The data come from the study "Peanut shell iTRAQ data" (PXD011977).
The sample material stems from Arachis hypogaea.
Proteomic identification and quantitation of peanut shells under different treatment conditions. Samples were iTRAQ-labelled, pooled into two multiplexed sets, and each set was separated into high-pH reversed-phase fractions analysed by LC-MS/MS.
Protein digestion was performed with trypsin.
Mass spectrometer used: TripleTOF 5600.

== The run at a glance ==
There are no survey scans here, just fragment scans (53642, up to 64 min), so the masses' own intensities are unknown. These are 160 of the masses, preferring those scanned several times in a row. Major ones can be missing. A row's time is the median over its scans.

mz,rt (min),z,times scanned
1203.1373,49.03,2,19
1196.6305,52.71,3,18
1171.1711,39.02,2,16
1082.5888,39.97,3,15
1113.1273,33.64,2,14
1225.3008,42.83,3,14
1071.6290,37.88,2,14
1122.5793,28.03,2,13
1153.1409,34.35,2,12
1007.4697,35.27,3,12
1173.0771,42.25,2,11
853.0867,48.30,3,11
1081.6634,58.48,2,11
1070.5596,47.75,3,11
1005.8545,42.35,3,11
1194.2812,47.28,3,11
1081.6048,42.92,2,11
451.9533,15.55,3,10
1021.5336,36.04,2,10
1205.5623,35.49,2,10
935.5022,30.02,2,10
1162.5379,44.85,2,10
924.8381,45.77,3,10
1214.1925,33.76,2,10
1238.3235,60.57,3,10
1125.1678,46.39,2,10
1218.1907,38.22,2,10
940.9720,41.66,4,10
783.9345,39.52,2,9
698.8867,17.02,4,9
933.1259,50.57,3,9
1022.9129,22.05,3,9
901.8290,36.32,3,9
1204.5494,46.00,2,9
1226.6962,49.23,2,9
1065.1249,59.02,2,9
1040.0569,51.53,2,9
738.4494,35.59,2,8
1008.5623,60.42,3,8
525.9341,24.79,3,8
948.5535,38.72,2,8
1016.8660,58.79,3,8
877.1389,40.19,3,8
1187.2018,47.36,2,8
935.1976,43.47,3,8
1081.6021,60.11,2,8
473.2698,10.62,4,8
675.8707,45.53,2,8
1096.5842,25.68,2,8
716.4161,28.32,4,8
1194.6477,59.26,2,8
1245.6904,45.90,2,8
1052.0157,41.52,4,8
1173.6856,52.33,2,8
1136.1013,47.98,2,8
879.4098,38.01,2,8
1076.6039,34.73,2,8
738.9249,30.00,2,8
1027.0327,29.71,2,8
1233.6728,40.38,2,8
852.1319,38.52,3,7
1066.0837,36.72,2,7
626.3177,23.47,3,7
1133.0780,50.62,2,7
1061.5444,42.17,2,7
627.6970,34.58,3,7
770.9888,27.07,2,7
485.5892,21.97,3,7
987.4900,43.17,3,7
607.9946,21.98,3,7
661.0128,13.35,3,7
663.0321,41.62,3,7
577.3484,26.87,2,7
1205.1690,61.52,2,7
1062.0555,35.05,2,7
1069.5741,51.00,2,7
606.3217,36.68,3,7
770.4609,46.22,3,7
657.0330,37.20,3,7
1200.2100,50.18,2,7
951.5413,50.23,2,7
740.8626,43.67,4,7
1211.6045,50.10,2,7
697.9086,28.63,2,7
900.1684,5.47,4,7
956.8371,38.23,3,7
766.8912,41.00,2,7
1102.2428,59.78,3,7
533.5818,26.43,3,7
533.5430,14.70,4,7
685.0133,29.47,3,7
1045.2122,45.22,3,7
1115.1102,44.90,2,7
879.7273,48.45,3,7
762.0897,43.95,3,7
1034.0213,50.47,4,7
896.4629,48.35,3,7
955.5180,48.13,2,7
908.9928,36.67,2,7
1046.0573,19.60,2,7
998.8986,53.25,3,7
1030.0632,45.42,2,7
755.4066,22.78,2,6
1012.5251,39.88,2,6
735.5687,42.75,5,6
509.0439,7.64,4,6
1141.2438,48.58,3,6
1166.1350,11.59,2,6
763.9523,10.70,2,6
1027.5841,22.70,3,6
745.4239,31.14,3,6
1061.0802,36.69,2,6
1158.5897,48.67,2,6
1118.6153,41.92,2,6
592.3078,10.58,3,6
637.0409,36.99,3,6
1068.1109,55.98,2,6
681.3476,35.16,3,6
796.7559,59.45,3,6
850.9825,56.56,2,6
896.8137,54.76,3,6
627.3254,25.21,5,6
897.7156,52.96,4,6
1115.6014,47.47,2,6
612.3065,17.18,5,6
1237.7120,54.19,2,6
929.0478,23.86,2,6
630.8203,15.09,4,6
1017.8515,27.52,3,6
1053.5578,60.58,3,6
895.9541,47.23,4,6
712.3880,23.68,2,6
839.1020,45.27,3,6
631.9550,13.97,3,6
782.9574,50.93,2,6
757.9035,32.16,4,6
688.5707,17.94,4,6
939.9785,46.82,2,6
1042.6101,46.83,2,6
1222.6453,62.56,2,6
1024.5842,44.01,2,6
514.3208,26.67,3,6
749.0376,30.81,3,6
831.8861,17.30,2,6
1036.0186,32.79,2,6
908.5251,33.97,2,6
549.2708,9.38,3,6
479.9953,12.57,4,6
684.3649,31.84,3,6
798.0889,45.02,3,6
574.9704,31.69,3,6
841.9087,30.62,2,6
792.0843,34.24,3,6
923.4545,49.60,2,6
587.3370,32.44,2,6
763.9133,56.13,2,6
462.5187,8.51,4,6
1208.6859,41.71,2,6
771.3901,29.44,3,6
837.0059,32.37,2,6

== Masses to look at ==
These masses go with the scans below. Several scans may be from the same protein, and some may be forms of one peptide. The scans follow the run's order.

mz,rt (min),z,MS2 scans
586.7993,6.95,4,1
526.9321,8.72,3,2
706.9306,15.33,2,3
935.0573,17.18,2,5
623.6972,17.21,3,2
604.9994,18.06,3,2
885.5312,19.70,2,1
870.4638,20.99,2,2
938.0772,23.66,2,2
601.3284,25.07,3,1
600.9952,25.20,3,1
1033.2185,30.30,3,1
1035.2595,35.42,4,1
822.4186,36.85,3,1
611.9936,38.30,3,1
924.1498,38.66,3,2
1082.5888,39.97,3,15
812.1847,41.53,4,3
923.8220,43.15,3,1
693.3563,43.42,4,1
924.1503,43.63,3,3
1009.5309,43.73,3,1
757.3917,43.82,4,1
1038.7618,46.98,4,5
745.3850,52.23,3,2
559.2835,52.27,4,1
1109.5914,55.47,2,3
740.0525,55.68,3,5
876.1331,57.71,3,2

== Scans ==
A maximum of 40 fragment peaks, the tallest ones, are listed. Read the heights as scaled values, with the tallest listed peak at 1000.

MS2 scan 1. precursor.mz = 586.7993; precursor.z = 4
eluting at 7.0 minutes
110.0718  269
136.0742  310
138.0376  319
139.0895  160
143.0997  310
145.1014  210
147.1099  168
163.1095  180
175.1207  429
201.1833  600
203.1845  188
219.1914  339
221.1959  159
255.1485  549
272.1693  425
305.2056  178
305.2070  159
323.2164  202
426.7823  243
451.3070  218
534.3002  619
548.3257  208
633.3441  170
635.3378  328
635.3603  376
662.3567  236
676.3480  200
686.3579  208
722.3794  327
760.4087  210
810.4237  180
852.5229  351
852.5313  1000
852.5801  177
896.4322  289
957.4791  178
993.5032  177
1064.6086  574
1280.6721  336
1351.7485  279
Annotation:
852.5313: b2
534.3002: y4
1064.6086: b4
255.1485: y2-17
175.1207: y1
272.1693: y2
635.3603: y5
1280.6721: b6
722.3794: y6
136.0742: imm. Y
896.4322: y8
1351.7485: b7
993.5032: y9
Possible peptides: {"(itraq8)-K(itraq8)DPN(deam)SEAPSSSTYVPR": "more likely than not, 80%", "(itraq8)-K(itraq8)DPNSEAPSSSTYVPR as its M+1 isotope": "less likely, 15%"}
The 1 Da shift has two readings: isotope or deamidation.

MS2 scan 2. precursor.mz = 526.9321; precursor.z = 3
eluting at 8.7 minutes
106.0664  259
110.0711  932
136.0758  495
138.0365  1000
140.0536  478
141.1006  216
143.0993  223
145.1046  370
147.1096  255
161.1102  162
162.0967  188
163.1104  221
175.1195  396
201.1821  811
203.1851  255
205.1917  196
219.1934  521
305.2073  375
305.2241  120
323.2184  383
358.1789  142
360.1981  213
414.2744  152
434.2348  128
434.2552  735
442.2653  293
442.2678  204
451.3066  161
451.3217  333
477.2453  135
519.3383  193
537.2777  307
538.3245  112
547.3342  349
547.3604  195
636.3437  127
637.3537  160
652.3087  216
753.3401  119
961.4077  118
Annotation:
110.0711: imm. H
136.0758: imm. Y
175.1195: y1
360.1981: y3
442.2678: b1
414.2744: a1
636.3437: y5
Possible peptides: {"(itraq8)-HASDEVYLGQR": "highly likely, 90%"}

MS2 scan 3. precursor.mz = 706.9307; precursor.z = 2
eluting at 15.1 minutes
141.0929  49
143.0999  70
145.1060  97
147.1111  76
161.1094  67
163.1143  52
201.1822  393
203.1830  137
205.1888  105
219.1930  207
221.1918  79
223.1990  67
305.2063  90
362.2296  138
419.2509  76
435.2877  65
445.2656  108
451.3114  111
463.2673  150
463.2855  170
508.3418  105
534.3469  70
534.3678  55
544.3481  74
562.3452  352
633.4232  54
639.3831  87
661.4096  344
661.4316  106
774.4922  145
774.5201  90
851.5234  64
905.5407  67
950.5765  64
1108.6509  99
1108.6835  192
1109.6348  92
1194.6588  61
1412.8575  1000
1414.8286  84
Annotation:
1412.8575: precursor
562.3452: b3
661.4096: b4
463.2855: b2
774.4922: b5
362.2296: b1
451.3114: y1
445.2656: b2-18
508.3418: y2
639.3831: y3
544.3481: b3-18
534.3469: a3
905.5407: b6
435.2877: a2
950.5765: y6
851.5234: y5
Possible peptides: {"(itraq8)-GTVVLMGK(itraq8)": "almost certain, 99%"}

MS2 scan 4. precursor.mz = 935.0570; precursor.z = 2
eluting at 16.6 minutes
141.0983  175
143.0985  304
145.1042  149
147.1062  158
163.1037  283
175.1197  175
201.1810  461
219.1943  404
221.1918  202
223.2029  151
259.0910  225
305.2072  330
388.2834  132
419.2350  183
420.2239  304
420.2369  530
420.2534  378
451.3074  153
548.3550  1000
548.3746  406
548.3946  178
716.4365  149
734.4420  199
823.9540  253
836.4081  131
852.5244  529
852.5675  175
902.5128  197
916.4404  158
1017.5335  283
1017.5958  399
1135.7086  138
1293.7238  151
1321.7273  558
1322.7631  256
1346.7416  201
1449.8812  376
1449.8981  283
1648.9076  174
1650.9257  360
Annotation:
1321.7273: b5
420.2369: b1
852.5244: b2
548.3746: y2
1017.5958: y5
1449.8812: y6
734.4420: y3
902.5128: y4-18
451.3074: y1
716.4365: y3-18
Possible peptides: {"(itraq8)-DK(itraq8)PWWPK(itraq8)": "highly likely, 90%"}

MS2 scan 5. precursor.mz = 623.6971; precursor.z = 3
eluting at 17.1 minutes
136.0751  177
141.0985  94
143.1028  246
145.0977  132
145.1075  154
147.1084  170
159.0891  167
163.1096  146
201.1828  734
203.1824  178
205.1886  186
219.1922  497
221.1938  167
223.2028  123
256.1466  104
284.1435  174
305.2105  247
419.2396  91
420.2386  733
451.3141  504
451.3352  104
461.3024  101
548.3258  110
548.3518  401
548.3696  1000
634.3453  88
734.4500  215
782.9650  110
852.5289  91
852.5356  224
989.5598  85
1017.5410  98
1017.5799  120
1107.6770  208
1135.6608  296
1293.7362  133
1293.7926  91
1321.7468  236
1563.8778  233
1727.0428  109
The same neutral mass as scan 4, in a different charge state and at about the same time. Shared peaks include that scan's b1, b2, b5, y1, y2, y3 and y5.
Annotation:
548.3696: y2
420.2386: b1
451.3141: y1
1135.6608: b4
305.2105: intact tag
1321.7468: b5
852.5356: b2
734.4500: y3
1107.6770: a4
159.0891: imm. W
1017.5799: y5
Possible peptides: {"(itraq8)-DK(itraq8)PWWPK(itraq8)": "almost certain, 99%"}

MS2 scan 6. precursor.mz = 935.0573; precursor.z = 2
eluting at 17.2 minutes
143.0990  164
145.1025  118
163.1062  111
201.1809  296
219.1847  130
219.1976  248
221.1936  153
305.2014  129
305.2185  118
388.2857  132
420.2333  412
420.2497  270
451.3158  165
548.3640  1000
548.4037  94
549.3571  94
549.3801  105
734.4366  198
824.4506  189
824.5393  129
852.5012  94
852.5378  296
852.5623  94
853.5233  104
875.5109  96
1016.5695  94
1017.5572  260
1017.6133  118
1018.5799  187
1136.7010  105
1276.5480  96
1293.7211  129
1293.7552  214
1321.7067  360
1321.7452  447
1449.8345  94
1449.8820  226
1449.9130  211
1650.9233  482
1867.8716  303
The same precursor as scan 4. Shared peaks include that scan's b1, b2, b5, y1, y2, y3 and y6.
Annotation:
548.3640: y2
1321.7452: b5
420.2333: b1
852.5378: b2
1017.5572: y5
1449.8820: y6
1293.7552: a5
734.4366: y3
451.3158: y1
824.5393: a2
Possible peptides: {"(itraq8)-DK(itraq8)PWWPK(itraq8)": "almost certain, 99%"}

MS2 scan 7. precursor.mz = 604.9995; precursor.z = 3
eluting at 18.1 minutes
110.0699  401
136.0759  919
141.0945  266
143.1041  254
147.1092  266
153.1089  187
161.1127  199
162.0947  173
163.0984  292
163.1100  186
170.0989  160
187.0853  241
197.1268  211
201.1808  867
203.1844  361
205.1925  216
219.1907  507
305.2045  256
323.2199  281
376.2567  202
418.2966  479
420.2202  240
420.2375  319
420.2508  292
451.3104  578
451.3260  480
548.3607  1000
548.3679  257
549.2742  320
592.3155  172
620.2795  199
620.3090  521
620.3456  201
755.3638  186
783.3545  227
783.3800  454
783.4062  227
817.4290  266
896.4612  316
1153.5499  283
Annotation:
136.0759: imm. Y
451.3104: y1
620.3090: b3
783.3800: b4
549.2742: b2
420.2375: b1
896.4612: b5
548.3679: y2
592.3155: a3
Possible peptides: {"(itraq8)-DEAYLNAAIPK(itraq8)": "almost certain, 99%"}

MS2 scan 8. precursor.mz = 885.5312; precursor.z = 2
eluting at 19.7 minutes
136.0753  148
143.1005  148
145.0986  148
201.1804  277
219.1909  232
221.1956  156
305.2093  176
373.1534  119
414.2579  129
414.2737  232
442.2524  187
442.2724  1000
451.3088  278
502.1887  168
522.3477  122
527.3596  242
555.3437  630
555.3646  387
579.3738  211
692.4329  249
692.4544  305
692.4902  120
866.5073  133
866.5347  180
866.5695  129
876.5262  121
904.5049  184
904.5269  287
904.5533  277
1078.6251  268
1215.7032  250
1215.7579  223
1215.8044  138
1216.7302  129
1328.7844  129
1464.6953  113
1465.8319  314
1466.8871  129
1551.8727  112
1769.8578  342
Annotation:
442.2724: b1
555.3646: b2
692.4544: y4
451.3088: y1
904.5533: y6
1078.6251: b7
1215.7032: y9
527.3596: a2
414.2737: a1
579.3738: y3
866.5347: b5
305.2093: intact tag
1328.7844: y10
522.3477: y2
876.5262: precursor-18^2
Possible peptides: {"(itraq8)-HLPTLPN(deam)LGAK(itraq8)": "almost certain, 98%"}

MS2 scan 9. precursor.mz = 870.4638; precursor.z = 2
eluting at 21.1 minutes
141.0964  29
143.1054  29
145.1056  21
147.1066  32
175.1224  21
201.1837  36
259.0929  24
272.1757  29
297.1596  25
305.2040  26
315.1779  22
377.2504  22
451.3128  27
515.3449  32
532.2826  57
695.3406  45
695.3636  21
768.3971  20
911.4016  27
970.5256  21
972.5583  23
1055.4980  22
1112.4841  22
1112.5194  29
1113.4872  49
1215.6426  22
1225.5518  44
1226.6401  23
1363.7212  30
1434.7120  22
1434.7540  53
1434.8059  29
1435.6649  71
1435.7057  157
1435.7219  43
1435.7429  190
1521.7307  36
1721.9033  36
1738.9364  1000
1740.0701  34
Annotation:
532.2826: y4
695.3406: y5
1225.5518: y11
515.3449: b2
272.1757: y2
911.4016: y7
1112.4841: y10
1055.4980: y9
175.1224: y1
Possible peptides: {"(itraq8)-PILGGSSEYPYPR": "highly likely, 90%"}

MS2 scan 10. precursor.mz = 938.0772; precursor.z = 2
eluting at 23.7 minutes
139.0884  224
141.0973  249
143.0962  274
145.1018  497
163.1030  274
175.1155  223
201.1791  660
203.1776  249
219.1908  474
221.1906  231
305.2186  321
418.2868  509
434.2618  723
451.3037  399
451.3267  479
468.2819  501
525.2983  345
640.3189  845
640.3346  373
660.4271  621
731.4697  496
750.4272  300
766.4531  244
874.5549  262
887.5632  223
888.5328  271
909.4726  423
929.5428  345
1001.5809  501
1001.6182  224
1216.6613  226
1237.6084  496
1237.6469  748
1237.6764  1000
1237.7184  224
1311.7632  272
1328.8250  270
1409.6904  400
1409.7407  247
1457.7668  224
Annotation:
434.2618: b1
660.4271: b3
1001.5809: b7
731.4697: b4
451.3267: y1
1311.7632: b10
1328.8250: y10
874.5549: y5
887.5632: b6
Possible peptides: {"(itraq8)-EIIAGVNPNVIK(itraq8)": "almost certain, 99%"}

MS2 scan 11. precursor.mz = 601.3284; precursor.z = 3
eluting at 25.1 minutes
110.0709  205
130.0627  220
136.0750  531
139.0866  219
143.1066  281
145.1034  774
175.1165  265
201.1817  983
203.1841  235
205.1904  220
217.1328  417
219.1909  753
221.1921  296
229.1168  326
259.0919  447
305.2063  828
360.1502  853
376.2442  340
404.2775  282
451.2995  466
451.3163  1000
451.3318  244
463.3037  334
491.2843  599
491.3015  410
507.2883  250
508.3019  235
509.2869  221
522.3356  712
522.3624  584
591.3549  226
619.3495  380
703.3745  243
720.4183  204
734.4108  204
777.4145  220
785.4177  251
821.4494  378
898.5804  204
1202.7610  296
Annotation:
451.3163: y1
491.2843: b1
522.3624: y2
619.3495: b2
821.4494: b4
463.3037: a1
703.3745: b3-17
591.3549: a2
Possible peptides: {"(itraq8)-WQTTPFDVAK(itraq8) as its M+1 isotope": "less likely, 30%"}

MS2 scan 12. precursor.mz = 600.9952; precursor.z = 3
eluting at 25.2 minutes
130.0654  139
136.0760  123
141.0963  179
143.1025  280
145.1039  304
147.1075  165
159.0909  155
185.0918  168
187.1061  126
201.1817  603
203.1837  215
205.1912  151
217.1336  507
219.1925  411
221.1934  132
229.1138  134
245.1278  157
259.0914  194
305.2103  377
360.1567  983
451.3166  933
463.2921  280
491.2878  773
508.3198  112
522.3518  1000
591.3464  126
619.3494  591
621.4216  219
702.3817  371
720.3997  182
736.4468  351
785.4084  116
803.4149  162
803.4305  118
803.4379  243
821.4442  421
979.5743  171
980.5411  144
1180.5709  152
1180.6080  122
Annotation:
522.3518: y2
360.1567: internal-PFD
451.3166: y1
491.2878: b1
619.3494: b2
217.1336: internal-PF-28
821.4442: b4
305.2103: intact tag
702.3817: b3-18
736.4468: y4
463.2921: a1
803.4379: b4-18
621.4216: y3
720.3997: b3
245.1278: internal-PF
159.0909: imm. W
591.3464: a2
Possible peptides: {"(itraq8)-WQTTPFDVAK(itraq8)": "almost certain, 99%"}

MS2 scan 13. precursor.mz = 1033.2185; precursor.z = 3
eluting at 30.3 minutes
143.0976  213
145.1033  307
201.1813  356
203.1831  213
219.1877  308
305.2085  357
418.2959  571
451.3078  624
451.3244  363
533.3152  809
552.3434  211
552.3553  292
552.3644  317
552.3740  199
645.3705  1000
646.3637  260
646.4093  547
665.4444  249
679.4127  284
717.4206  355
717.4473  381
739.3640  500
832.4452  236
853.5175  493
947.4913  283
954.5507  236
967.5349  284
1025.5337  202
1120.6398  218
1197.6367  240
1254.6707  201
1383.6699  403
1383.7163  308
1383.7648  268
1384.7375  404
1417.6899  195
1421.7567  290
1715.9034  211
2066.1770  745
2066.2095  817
Annotation:
645.3705: b5
533.3152: y7-17^2
853.5175: y5
451.3244: y1
305.2085: intact tag
552.3644: y2
1383.7163: b12
967.5349: b8
665.4444: y3
1197.6367: y8
832.4452: b15-17^2
1254.6707: y9
Possible peptides: {"RLEVFPPQSTLDPSIYGDQTSTITK(itraq8)": "highly likely, 90%"}

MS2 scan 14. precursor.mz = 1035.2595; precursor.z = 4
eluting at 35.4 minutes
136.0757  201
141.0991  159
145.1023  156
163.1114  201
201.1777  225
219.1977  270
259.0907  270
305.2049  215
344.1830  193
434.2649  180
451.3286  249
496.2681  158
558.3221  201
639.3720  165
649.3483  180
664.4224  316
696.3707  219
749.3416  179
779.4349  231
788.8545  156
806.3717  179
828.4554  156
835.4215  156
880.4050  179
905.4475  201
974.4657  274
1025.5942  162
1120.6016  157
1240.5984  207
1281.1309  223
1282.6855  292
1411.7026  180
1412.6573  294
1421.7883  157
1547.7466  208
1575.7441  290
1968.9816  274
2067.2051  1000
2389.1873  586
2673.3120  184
Annotation:
2389.1873: y22
974.4657: b5
136.0757: imm. Y
2673.3120: y25
806.3717: y6-18
Possible peptides: {"(itraq8)-IYDYDVYNDLGNPDVDNSLARPVLGGSSEYPYPR": "about even, 55%"}

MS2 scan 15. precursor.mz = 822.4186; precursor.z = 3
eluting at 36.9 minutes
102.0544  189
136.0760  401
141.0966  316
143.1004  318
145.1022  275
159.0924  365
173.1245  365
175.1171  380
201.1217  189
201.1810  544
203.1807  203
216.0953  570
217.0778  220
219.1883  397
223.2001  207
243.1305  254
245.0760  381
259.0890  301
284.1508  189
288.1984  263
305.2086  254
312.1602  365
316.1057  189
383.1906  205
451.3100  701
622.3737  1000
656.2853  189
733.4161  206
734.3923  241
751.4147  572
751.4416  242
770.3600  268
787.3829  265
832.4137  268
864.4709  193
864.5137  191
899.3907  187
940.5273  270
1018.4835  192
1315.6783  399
Annotation:
622.3737: y3
451.3100: y1
751.4147: y4
312.1602: b3-18
770.3600: b7-17
787.3829: b7
305.2086: intact tag
734.3923: y4-17
217.0778: b2
733.4161: y4-18
864.5137: y5
102.0544: a1
656.2853: b6-18
899.3907: b8-17
Possible peptides: {"ESLETNLEGLTVDEALEGNK(itraq8)": "about even, 45%", "ESLETNLEGLTVDEAIEGNK(itraq8)": "about even, 45%"}
The I/L forms fit the peaks equally well.

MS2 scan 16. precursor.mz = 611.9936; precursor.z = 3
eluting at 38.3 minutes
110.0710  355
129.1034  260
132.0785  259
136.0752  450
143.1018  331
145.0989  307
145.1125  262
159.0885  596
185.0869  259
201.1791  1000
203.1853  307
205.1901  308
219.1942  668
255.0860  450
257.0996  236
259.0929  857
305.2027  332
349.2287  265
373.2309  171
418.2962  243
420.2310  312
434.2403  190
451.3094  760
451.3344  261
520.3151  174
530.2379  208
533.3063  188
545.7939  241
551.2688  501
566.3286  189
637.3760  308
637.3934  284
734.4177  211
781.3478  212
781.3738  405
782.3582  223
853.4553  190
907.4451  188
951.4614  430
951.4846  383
Annotation:
451.3094: y1
781.3738: b4
951.4846: b6
637.3934: y2
Possible peptides: {"(itraq8)-MDTEIGVFWK(itraq8)": "highly likely, 90%"}

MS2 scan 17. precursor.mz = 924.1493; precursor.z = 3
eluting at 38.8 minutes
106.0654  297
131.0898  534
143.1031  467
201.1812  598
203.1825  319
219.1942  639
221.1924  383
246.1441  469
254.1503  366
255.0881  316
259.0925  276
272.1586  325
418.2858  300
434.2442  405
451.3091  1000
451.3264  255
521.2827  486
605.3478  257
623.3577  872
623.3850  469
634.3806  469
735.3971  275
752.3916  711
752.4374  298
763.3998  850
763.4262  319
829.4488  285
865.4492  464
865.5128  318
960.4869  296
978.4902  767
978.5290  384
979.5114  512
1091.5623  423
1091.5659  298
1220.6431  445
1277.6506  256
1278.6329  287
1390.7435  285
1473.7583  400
Annotation:
978.4902: b6
521.2827: b2
634.3806: b3
1220.6431: b8
1473.7583: b11-18
763.4262: b4
960.4869: b6-18
1390.7435: b10
605.3478: y3-17
1277.6506: b9
451.3264: y1
Possible peptides: {"(itraq8)-ESLETNLEGLTVDEALEGNK(itraq8) as its M+1 isotope": "less likely, 20%", "(itraq8)-ESLETNLEGLTVDEALEGN(deam)K(itraq8)": "less likely, 15%", "(itraq8)-ESLETNLEGLTVDEAIEGN(deam)K(itraq8)": "less likely, 15%"}

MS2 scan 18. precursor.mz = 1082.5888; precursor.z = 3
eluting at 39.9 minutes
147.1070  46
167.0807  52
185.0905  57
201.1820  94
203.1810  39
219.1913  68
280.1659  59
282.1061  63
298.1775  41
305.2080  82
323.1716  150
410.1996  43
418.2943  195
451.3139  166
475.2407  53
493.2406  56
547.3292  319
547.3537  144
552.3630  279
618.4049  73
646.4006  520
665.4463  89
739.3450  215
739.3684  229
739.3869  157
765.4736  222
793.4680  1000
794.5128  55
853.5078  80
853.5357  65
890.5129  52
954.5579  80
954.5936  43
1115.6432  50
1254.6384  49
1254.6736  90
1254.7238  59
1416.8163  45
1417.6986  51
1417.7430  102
Compared with scan 13, the neutral mass is about 148.11 Da heavier. Recurring here: scan 13's y1, y2, y3, y5 and y9. Moved by the same mass: that scan's b5 to 793.4680 (b4 here), b8 to 1115.6432 (b7 here).
Annotation:
793.4680: b4
646.4006: b3
547.3292: b2
552.3630: y2
765.4736: a4
418.2943: b1
451.3139: y1
323.1716: internal-PPQ
1417.7430: y10
1254.6736: y9
665.4463: y3
618.4049: a3
853.5357: y5
185.0905: internal-PS
890.5129: b5
167.0807: internal-PS-18
1115.6432: b7
1416.8163: b10
410.1996: internal-PPQS
954.5936: y6
Possible peptides: {"(itraq8)-LEVFPPQSTLDPSIYGDQTSTITK(itraq8)": "almost certain, 99%"}

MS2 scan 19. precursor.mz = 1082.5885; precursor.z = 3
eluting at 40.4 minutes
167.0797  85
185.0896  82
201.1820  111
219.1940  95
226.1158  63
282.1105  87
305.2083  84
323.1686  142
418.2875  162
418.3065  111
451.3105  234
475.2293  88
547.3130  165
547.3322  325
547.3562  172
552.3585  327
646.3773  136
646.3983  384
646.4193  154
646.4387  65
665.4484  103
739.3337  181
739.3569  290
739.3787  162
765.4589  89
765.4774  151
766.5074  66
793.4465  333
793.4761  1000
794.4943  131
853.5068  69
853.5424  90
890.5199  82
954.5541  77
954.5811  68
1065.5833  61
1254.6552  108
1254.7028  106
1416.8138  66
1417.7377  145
The same precursor as scan 18. The peaks in common include that scan's b5, b10, y1, y2, y3, y5, y6 and y10.
Annotation:
793.4761: b4
646.3983: b3
552.3585: y2
547.3322: b2
451.3105: y1
765.4774: a4
1417.7377: y10
323.1686: internal-PPQ
1254.7028: y9
665.4484: y3
853.5424: y5
167.0797: internal-PS-18
890.5199: b5
185.0896: internal-PS
954.5811: y6
1416.8138: b10
766.5074: y4
226.1158: internal-PQ
Possible peptides: {"(itraq8)-LEVFPPQSTLDPSIYGDQTSTITK(itraq8)": "almost certain, 99%"}

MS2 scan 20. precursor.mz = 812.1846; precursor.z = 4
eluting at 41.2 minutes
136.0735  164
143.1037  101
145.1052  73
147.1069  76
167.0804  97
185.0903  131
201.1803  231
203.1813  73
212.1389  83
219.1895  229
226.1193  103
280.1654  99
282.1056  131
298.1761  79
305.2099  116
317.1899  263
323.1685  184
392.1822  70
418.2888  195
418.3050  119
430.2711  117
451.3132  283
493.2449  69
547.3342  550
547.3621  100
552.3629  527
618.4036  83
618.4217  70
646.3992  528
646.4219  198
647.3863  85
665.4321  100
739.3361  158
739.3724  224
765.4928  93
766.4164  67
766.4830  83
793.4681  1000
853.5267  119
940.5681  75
The same neutral mass as scan 19, in a different charge state. Shared peaks include that scan's b2, b3, b4, y1, y2, y3 and y5.
Annotation:
793.4681: b4
547.3342: b2
646.3992: b3
552.3629: y2
451.3132: y1
418.2888: b1
323.1685: internal-PPQ
136.0735: imm. Y
185.0903: internal-PS
853.5267: y5
305.2099: intact tag
665.4321: y3
167.0804: internal-PS-18
766.4830: y4
618.4217: a3
Possible peptides: {"(itraq8)-LEVFPPQSTLDPSIYGDQTSTITK(itraq8)": "highly likely, 90%"}

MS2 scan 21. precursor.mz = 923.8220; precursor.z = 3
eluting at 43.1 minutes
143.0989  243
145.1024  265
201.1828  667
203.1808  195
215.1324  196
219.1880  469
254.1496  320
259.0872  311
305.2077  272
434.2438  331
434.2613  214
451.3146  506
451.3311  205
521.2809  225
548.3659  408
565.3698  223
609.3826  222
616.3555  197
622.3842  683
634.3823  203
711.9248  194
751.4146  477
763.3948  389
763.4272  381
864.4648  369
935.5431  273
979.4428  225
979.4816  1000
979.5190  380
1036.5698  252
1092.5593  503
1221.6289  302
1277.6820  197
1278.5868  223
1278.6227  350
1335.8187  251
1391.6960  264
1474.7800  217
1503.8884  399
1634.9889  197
Annotation:
622.3842: y3
451.3146: y1
751.4146: y4
763.4272: b4
864.4648: b5
935.5431: y6
521.2809: b2
565.3698: y2
1474.7800: b11-17
434.2613: b1
634.3823: b3
616.3555: b3-18
Possible peptides: {"(itraq8)-ESLETNLEGLTVDEALEGNK(itraq8)": "about even, 50%", "(itraq8)-ESLETNLEGLTVDEAIEGNK(itraq8)": "about even, 50%"}
The I/L forms fit the peaks equally well.

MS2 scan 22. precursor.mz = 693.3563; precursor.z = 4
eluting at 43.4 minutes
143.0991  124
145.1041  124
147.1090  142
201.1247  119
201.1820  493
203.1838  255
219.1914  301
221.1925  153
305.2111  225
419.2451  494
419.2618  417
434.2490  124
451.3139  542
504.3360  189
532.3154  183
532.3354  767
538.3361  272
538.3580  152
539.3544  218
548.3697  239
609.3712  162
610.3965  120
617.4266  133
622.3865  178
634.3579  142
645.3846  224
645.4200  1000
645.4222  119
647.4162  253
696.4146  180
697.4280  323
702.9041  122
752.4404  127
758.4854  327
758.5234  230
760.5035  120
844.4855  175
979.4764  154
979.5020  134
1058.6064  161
Annotation:
451.3139: y1
305.2111: intact tag
622.3865: y3
979.4764: b6
434.2490: b1
Possible peptides: {"(itraq8)-ESLETN(deam)LEGLTVDEALEGNK(itraq8)": "less likely, 15%", "(itraq8)-ESLETN(deam)LEGLTVDEAIEGNK(itraq8)": "less likely, 15%"}
The I/L forms fit the peaks equally well.

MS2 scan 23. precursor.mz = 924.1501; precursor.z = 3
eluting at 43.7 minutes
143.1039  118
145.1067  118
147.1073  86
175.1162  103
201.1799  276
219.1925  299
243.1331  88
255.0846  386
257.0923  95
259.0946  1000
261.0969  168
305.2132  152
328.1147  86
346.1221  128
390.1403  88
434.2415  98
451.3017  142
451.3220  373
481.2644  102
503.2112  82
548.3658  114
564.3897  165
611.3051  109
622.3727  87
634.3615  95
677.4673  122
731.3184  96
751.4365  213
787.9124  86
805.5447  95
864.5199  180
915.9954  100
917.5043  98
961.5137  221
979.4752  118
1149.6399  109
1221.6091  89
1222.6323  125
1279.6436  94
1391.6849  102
Annotation:
451.3220: y1
751.4365: y4
864.5199: y5
305.2132: intact tag
979.4752: b6
634.3615: b3
1221.6091: b8
622.3727: y3
Possible peptides: {"(itraq8)-ESLETN(deam)LEGLTVDEALEGNK(itraq8)": "less likely, 35%", "(itraq8)-ESLETN(deam)LEGLTVDEAIEGNK(itraq8)": "less likely, 35%"}
The I/L forms fit the peaks equally well.

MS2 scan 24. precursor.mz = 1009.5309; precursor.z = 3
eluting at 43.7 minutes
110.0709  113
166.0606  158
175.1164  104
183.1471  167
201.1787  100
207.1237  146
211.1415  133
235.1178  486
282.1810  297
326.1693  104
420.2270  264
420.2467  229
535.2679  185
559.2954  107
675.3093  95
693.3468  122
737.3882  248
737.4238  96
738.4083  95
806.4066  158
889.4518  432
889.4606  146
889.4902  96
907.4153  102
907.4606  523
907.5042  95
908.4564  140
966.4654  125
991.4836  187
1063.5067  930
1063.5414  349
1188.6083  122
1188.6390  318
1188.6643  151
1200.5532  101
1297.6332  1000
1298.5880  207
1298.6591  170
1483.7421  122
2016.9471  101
Annotation:
1297.6332: y13
1063.5067: y11
907.4606: b6
235.1178: internal-PH
1188.6390: b9
282.1810: internal-PLA
737.3882: y7
420.2467: b1
535.2679: b2
183.1471: internal-PL-28
806.4066: b5
889.4606: b6-18
207.1237: internal-PH-28
908.4564: b6 isotope
211.1415: internal-PL
966.4654: y10
693.3468: b4
1483.7421: y15
110.0709: imm. H
175.1164: y1
1200.5532: y12
Possible peptides: {"(itraq8)-N(deam)DGTLTPLAIELSVPHPGGDTFGAVSR": "almost certain, 99%"}

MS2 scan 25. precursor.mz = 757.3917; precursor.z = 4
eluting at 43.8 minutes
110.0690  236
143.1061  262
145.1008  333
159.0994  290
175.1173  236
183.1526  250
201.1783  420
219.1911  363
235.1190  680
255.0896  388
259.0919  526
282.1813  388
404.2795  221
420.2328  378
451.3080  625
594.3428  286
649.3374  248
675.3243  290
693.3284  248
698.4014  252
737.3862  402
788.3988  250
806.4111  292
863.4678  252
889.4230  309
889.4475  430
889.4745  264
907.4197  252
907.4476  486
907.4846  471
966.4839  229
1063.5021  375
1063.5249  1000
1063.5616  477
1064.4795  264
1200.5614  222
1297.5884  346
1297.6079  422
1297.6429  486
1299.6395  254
Same neutral mass as scan 24, in a different charge state and at about the same time. The peaks in common include that scan's b5, y1, y7, y11, y12 and y13.
Annotation:
889.4475: b6-18
1297.6079: y13
737.3862: y7
420.2328: b1
1063.5021: y11
806.4111: b5
675.3243: b4-18
788.3988: b5-18
693.3284: b4
175.1173: y1
110.0690: imm. H
1200.5614: y12
Possible peptides: {"(itraq8)-N(deam)DGTLTPLAIELSVPHPGGDTFGAVSR": "highly likely, 90%"}

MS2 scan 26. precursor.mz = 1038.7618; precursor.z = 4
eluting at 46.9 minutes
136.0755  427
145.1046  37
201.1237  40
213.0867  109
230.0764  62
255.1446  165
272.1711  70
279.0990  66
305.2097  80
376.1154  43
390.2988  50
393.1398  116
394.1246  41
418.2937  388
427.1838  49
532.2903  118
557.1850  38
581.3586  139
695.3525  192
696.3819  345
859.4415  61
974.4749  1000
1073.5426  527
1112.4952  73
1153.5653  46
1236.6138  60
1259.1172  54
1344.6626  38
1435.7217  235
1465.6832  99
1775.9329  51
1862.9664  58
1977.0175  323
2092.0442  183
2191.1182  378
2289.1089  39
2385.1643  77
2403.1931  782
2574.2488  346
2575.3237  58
Relative to scan 9, this peptide measures about 2412.11 Da heavier. The peaks in common include scan 9's y2, y4, y5 and y10.
Annotation:
974.4749: b5
2403.1931: y22
1073.5426: b6
136.0755: imm. Y
418.2937: b1
2191.1182: y20
2574.2488: y24
696.3819: b3
1977.0175: y18
1435.7217: y13
695.3525: y5
2092.0442: y19
255.1446: y2-17
581.3586: b2
532.2903: y4
393.1398: internal-YND
213.0867: internal-PD
1465.6832: b9
305.2097: intact tag
2385.1643: y22-18
1112.4952: y10
272.1711: y2
279.0990: internal-YD
230.0764: internal-ND
859.4415: b4
1236.6138: b7
1862.9664: y17
1259.1172: y23^2
1775.9329: y16
390.2988: a1
427.1838: internal-PDVD
1153.5653: y21^2
394.1246: internal-DYD
201.1237: internal-SL
2289.1089: y21-17
557.1850: internal-YDYD
Possible peptides: {"(itraq8)-IYDYDVYNDLGNPDVDNSLARPILGGSSEYPYPR": "almost certain, 99%"}

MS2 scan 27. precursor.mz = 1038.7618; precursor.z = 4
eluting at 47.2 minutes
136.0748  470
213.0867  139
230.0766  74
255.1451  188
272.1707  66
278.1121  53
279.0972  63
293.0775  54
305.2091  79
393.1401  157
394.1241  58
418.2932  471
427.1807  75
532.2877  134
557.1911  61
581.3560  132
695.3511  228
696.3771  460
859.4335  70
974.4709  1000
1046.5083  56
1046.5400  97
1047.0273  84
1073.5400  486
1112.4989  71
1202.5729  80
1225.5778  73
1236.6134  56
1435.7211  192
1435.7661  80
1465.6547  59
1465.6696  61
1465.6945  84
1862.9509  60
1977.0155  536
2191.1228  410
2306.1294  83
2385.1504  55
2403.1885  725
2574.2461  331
Same precursor as scan 26 and at about the same time. The peaks in common include that scan's y5, y10, y13, y17, y18, y20, y22 and y24.
Annotation:
974.4709: b5
2403.1885: y22
1977.0155: y18
1073.5400: b6
418.2932: b1
136.0748: imm. Y
696.3771: b3
2191.1228: y20
2574.2461: y24
695.3511: y5
1435.7211: y13
255.1451: y2-17
393.1401: internal-YND
213.0867: internal-PD
532.2877: y4
581.3560: b2
1046.5400: y19^2
2306.1294: y21
305.2091: intact tag
427.1807: internal-PDVD
230.0766: internal-ND
1225.5778: y11
1112.4989: y10
859.4335: b4
272.1707: y2
279.0972: internal-YD
1465.6696: b9
1862.9509: y17
394.1241: internal-DYD
1236.6134: b7
2385.1504: y22-18
278.1121: internal-YN
Possible peptides: {"(itraq8)-IYDYDVYNDLGNPDVDNSLARPILGGSSEYPYPR": "almost certain, 99%"}

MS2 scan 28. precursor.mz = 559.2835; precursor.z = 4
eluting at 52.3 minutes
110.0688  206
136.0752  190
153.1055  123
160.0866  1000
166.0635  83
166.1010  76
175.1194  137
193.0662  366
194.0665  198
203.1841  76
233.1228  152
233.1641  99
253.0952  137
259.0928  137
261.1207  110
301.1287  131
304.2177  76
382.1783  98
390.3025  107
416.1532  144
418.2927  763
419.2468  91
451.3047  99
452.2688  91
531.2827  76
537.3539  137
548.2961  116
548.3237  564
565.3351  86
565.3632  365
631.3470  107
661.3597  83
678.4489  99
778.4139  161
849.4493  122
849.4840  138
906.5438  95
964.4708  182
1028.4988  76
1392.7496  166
Annotation:
418.2927: b1
548.3237: y4
565.3632: b2
110.0688: imm. H
136.0752: imm. Y
1392.7496: b9
253.0952: internal-HD
175.1194: y1
301.1287: internal-YH
390.3025: a1
678.4489: b3
906.5438: b5
661.3597: b8^2
531.2827: y4-17
1028.4988: y8
Possible peptides: {"(itraq8)-LFILDYHDAFM(ox)PYLR": "almost certain, 99%"}

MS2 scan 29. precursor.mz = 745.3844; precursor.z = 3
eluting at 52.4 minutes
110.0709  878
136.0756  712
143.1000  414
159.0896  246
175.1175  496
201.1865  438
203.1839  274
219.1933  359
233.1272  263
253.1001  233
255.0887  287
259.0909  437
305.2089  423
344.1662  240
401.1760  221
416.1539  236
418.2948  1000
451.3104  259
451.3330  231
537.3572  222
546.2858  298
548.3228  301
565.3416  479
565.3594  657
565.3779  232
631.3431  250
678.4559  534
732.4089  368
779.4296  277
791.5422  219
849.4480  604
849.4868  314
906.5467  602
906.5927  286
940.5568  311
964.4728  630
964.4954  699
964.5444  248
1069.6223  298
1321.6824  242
Same neutral mass as scan 28, at another charge and at about the same time. Recurring here: scan 28's b1, b2, b3, b5, y1 and y4.
Annotation:
418.2948: b1
110.0709: imm. H
136.0756: imm. Y
565.3594: b2
906.5467: b5
678.4559: b3
175.1175: y1
548.3228: y4
1069.6223: b6
416.1539: internal-DYH
791.5422: b4
Possible peptides: {"(itraq8)-LFILDYHDAFM(ox)PYLR": "almost certain, 99%"}

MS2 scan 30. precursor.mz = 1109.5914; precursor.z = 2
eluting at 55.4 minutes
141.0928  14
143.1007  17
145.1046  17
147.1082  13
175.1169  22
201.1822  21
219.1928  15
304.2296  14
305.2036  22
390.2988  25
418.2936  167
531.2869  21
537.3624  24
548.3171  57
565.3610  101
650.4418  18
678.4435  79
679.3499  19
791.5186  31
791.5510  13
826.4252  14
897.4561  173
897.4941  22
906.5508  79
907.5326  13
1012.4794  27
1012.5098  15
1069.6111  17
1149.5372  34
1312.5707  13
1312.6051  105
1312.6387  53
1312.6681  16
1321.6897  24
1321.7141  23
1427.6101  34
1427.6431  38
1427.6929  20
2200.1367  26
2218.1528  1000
Relative to scan 28, the neutral mass is about 15.94 Da lighter. Shared peaks include that scan's b1, b2, b3, b5, y1 and y4.
Annotation:
2218.1528: precursor
897.4561: y7
418.2936: b1
1312.6051: y10
565.3610: b2
906.5508: b5
678.4435: b3
548.3171: y4
1427.6431: y11
1149.5372: y9
791.5186: b4
1012.4794: y8
390.2988: a1
537.3624: a2
1321.7141: b8
175.1169: y1
531.2869: y4-17
679.3499: y5
650.4418: a3
1069.6111: b6
826.4252: y6
Possible peptides: {"(itraq8)-LFILDYHDAFMPYLR": "almost certain, 99%"}

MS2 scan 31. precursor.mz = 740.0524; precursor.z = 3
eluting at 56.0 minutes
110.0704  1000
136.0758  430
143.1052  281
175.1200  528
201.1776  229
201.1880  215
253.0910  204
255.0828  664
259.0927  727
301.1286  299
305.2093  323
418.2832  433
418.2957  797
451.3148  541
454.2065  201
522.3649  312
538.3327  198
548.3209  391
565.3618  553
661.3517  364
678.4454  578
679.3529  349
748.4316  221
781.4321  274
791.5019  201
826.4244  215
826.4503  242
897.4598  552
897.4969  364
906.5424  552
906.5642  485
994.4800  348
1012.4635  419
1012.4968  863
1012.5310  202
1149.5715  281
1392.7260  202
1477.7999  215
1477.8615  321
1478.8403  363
The same neutral mass as scan 30, in a different charge state. Shared peaks include scan 30's b3, b5, y1, y4, y5, y6, y7 and y8.
Annotation:
110.0704: imm. H
1012.4968: y8
418.2957: b1
678.4454: b3
565.3618: b2
897.4598: y7
175.1200: y1
906.5642: b5
136.0758: imm. Y
548.3209: y4
661.3517: b8^2
679.3529: y5
994.4800: y8-18
305.2093: intact tag
301.1286: internal-YH
1149.5715: y9
826.4244: y6
253.0910: internal-HD
1392.7260: b9
Possible peptides: {"(itraq8)-LFILDYHDAFMPYLR": "almost certain, 99%"}

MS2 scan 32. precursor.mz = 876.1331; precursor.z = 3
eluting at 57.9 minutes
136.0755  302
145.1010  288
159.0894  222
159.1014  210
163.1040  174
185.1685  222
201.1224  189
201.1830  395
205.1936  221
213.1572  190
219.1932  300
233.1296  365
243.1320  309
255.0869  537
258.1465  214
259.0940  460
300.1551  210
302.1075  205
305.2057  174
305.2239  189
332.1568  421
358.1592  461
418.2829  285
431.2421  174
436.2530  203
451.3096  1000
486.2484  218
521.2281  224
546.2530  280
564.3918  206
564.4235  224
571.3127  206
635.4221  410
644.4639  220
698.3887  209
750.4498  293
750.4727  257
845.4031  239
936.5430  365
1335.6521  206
Annotation:
451.3096: y1
358.1592: internal-IED
332.1568: internal-PYA
635.4221: y3
936.5430: y5
136.0755: imm. Y
546.2530: internal-PYAVD
750.4727: y4
159.0894: imm. W
185.1685: a2
300.1551: internal-GLE
1335.6521: b12
564.3918: y2
213.1572: b2
Possible peptides: {"LVIEDYPYAVDGLEIWDAIK(itraq8)": "highly likely, 85%"}

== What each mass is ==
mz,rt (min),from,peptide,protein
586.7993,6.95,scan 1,(itraq8)-K(itraq8)DPN(deam)SEAPSSSTYVPR (uncertain),Lipoxygenase (A0A6B9V5K7)
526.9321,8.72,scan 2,(itraq8)-HASDEVYLGQR,Lipoxygenase (A0A6B9V5K7)
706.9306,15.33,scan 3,(itraq8)-GTVVLMGK(itraq8),a variant or close relative of Lipoxygenase (A0A6B9V5K7)
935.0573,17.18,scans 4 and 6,(itraq8)-DK(itraq8)PWWPK(itraq8),Lipoxygenase (A0A6B9V5K7)
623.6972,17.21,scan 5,(itraq8)-DK(itraq8)PWWPK(itraq8),Lipoxygenase (A0A6B9V5K7)
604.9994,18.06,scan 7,(itraq8)-DEAYLNAAIPK(itraq8),threonine--tRNA ligase (A0A444Z6Q5)
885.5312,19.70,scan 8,(itraq8)-HLPTLPN(deam)LGAK(itraq8),Lipoxygenase (A0A6B9V5K7)
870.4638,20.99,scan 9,(itraq8)-PILGGSSEYPYPR,Lipoxygenase (A0A6B9V5K7)
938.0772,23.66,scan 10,(itraq8)-EIIAGVNPNVIK(itraq8),a variant or close relative of Lipoxygenase (A0A6B9V5K7)
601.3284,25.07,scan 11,(itraq8)-WQTTPFDVAK(itraq8) as its M+1 isotope (only a guess),"threonine--tRNA ligase (A0A444Z6Q5), if the peptide is right"
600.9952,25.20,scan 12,(itraq8)-WQTTPFDVAK(itraq8),threonine--tRNA ligase (A0A444Z6Q5)
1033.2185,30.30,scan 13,RLEVFPPQSTLDPSIYGDQTSTITK(itraq8),Lipoxygenase (A0A6B9V5K7)
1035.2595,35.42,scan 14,(itraq8)-IYDYDVYNDLGNPDVDNSLARPVLGGSSEYPYPR (uncertain),"a variant or close relative of Lipoxygenase (A0A6B9V5K7), if the peptide is right"
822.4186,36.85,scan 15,ESLETNLEGLTVDEALEGNK(itraq8) (I or L uncertain),Lipoxygenase (A0A6B9V5K7)
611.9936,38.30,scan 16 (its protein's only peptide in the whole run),(itraq8)-MDTEIGVFWK(itraq8),Large ribosomal subunit protein bL28m (A0A445AK80) (rests on one peptide)
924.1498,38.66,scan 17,(itraq8)-ESLETNLEGLTVDEALEGNK(itraq8) as its M+1 isotope (only a guess),"Lipoxygenase (A0A6B9V5K7), if the peptide is right"
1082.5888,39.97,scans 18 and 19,(itraq8)-LEVFPPQSTLDPSIYGDQTSTITK(itraq8),Lipoxygenase (A0A6B9V5K7)
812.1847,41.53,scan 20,(itraq8)-LEVFPPQSTLDPSIYGDQTSTITK(itraq8),Lipoxygenase (A0A6B9V5K7)
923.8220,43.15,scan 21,(itraq8)-ESLETNLEGLTVDEALEGNK(itraq8) (I or L uncertain),Lipoxygenase (A0A6B9V5K7)
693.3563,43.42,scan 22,(itraq8)-ESLETN(deam)LEGLTVDEALEGNK(itraq8) (only a guess),"Lipoxygenase (A0A6B9V5K7), if the peptide is right"
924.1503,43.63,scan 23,(itraq8)-ESLETN(deam)LEGLTVDEALEGNK(itraq8) (only a guess),"Lipoxygenase (A0A6B9V5K7), if the peptide is right"
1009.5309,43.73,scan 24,(itraq8)-N(deam)DGTLTPLAIELSVPHPGGDTFGAVSR,Lipoxygenase (A0A6B9V5K7)
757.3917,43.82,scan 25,(itraq8)-N(deam)DGTLTPLAIELSVPHPGGDTFGAVSR,Lipoxygenase (A0A6B9V5K7)
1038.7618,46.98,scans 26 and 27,(itraq8)-IYDYDVYNDLGNPDVDNSLARPILGGSSEYPYPR,Lipoxygenase (A0A6B9V5K7)
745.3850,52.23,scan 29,(itraq8)-LFILDYHDAFM(ox)PYLR,Lipoxygenase (A0A6B9V5K7)
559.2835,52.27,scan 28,(itraq8)-LFILDYHDAFM(ox)PYLR,Lipoxygenase (A0A6B9V5K7)
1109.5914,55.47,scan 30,(itraq8)-LFILDYHDAFMPYLR,Lipoxygenase (A0A6B9V5K7)
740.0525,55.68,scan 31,(itraq8)-LFILDYHDAFMPYLR,Lipoxygenase (A0A6B9V5K7)
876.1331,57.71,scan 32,LVIEDYPYAVDGLEIWDAIK(itraq8),Lipoxygenase (A0A6B9V5K7)

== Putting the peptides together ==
- Scans 1, 2, 3, 4, 5, 6, 8, 9, 10, 13, 15, 18, 19, 20, 21, 24, 25, 26, 27, 28, 29, 30, 31 and 32: 14 peptides of Lipoxygenase (DS421_19g647410, A0A6B9V5K7) or of its close relatives. Scans 14, 17, 22 and 23 may belong here too.
- Scans 7 and 12: 2 peptides of threonine--tRNA ligase (Ahy_B05g078269, A0A444Z6Q5). These scans cover residues 44-54 and 93-102 of its 712 residues. Scan 11 may belong here too.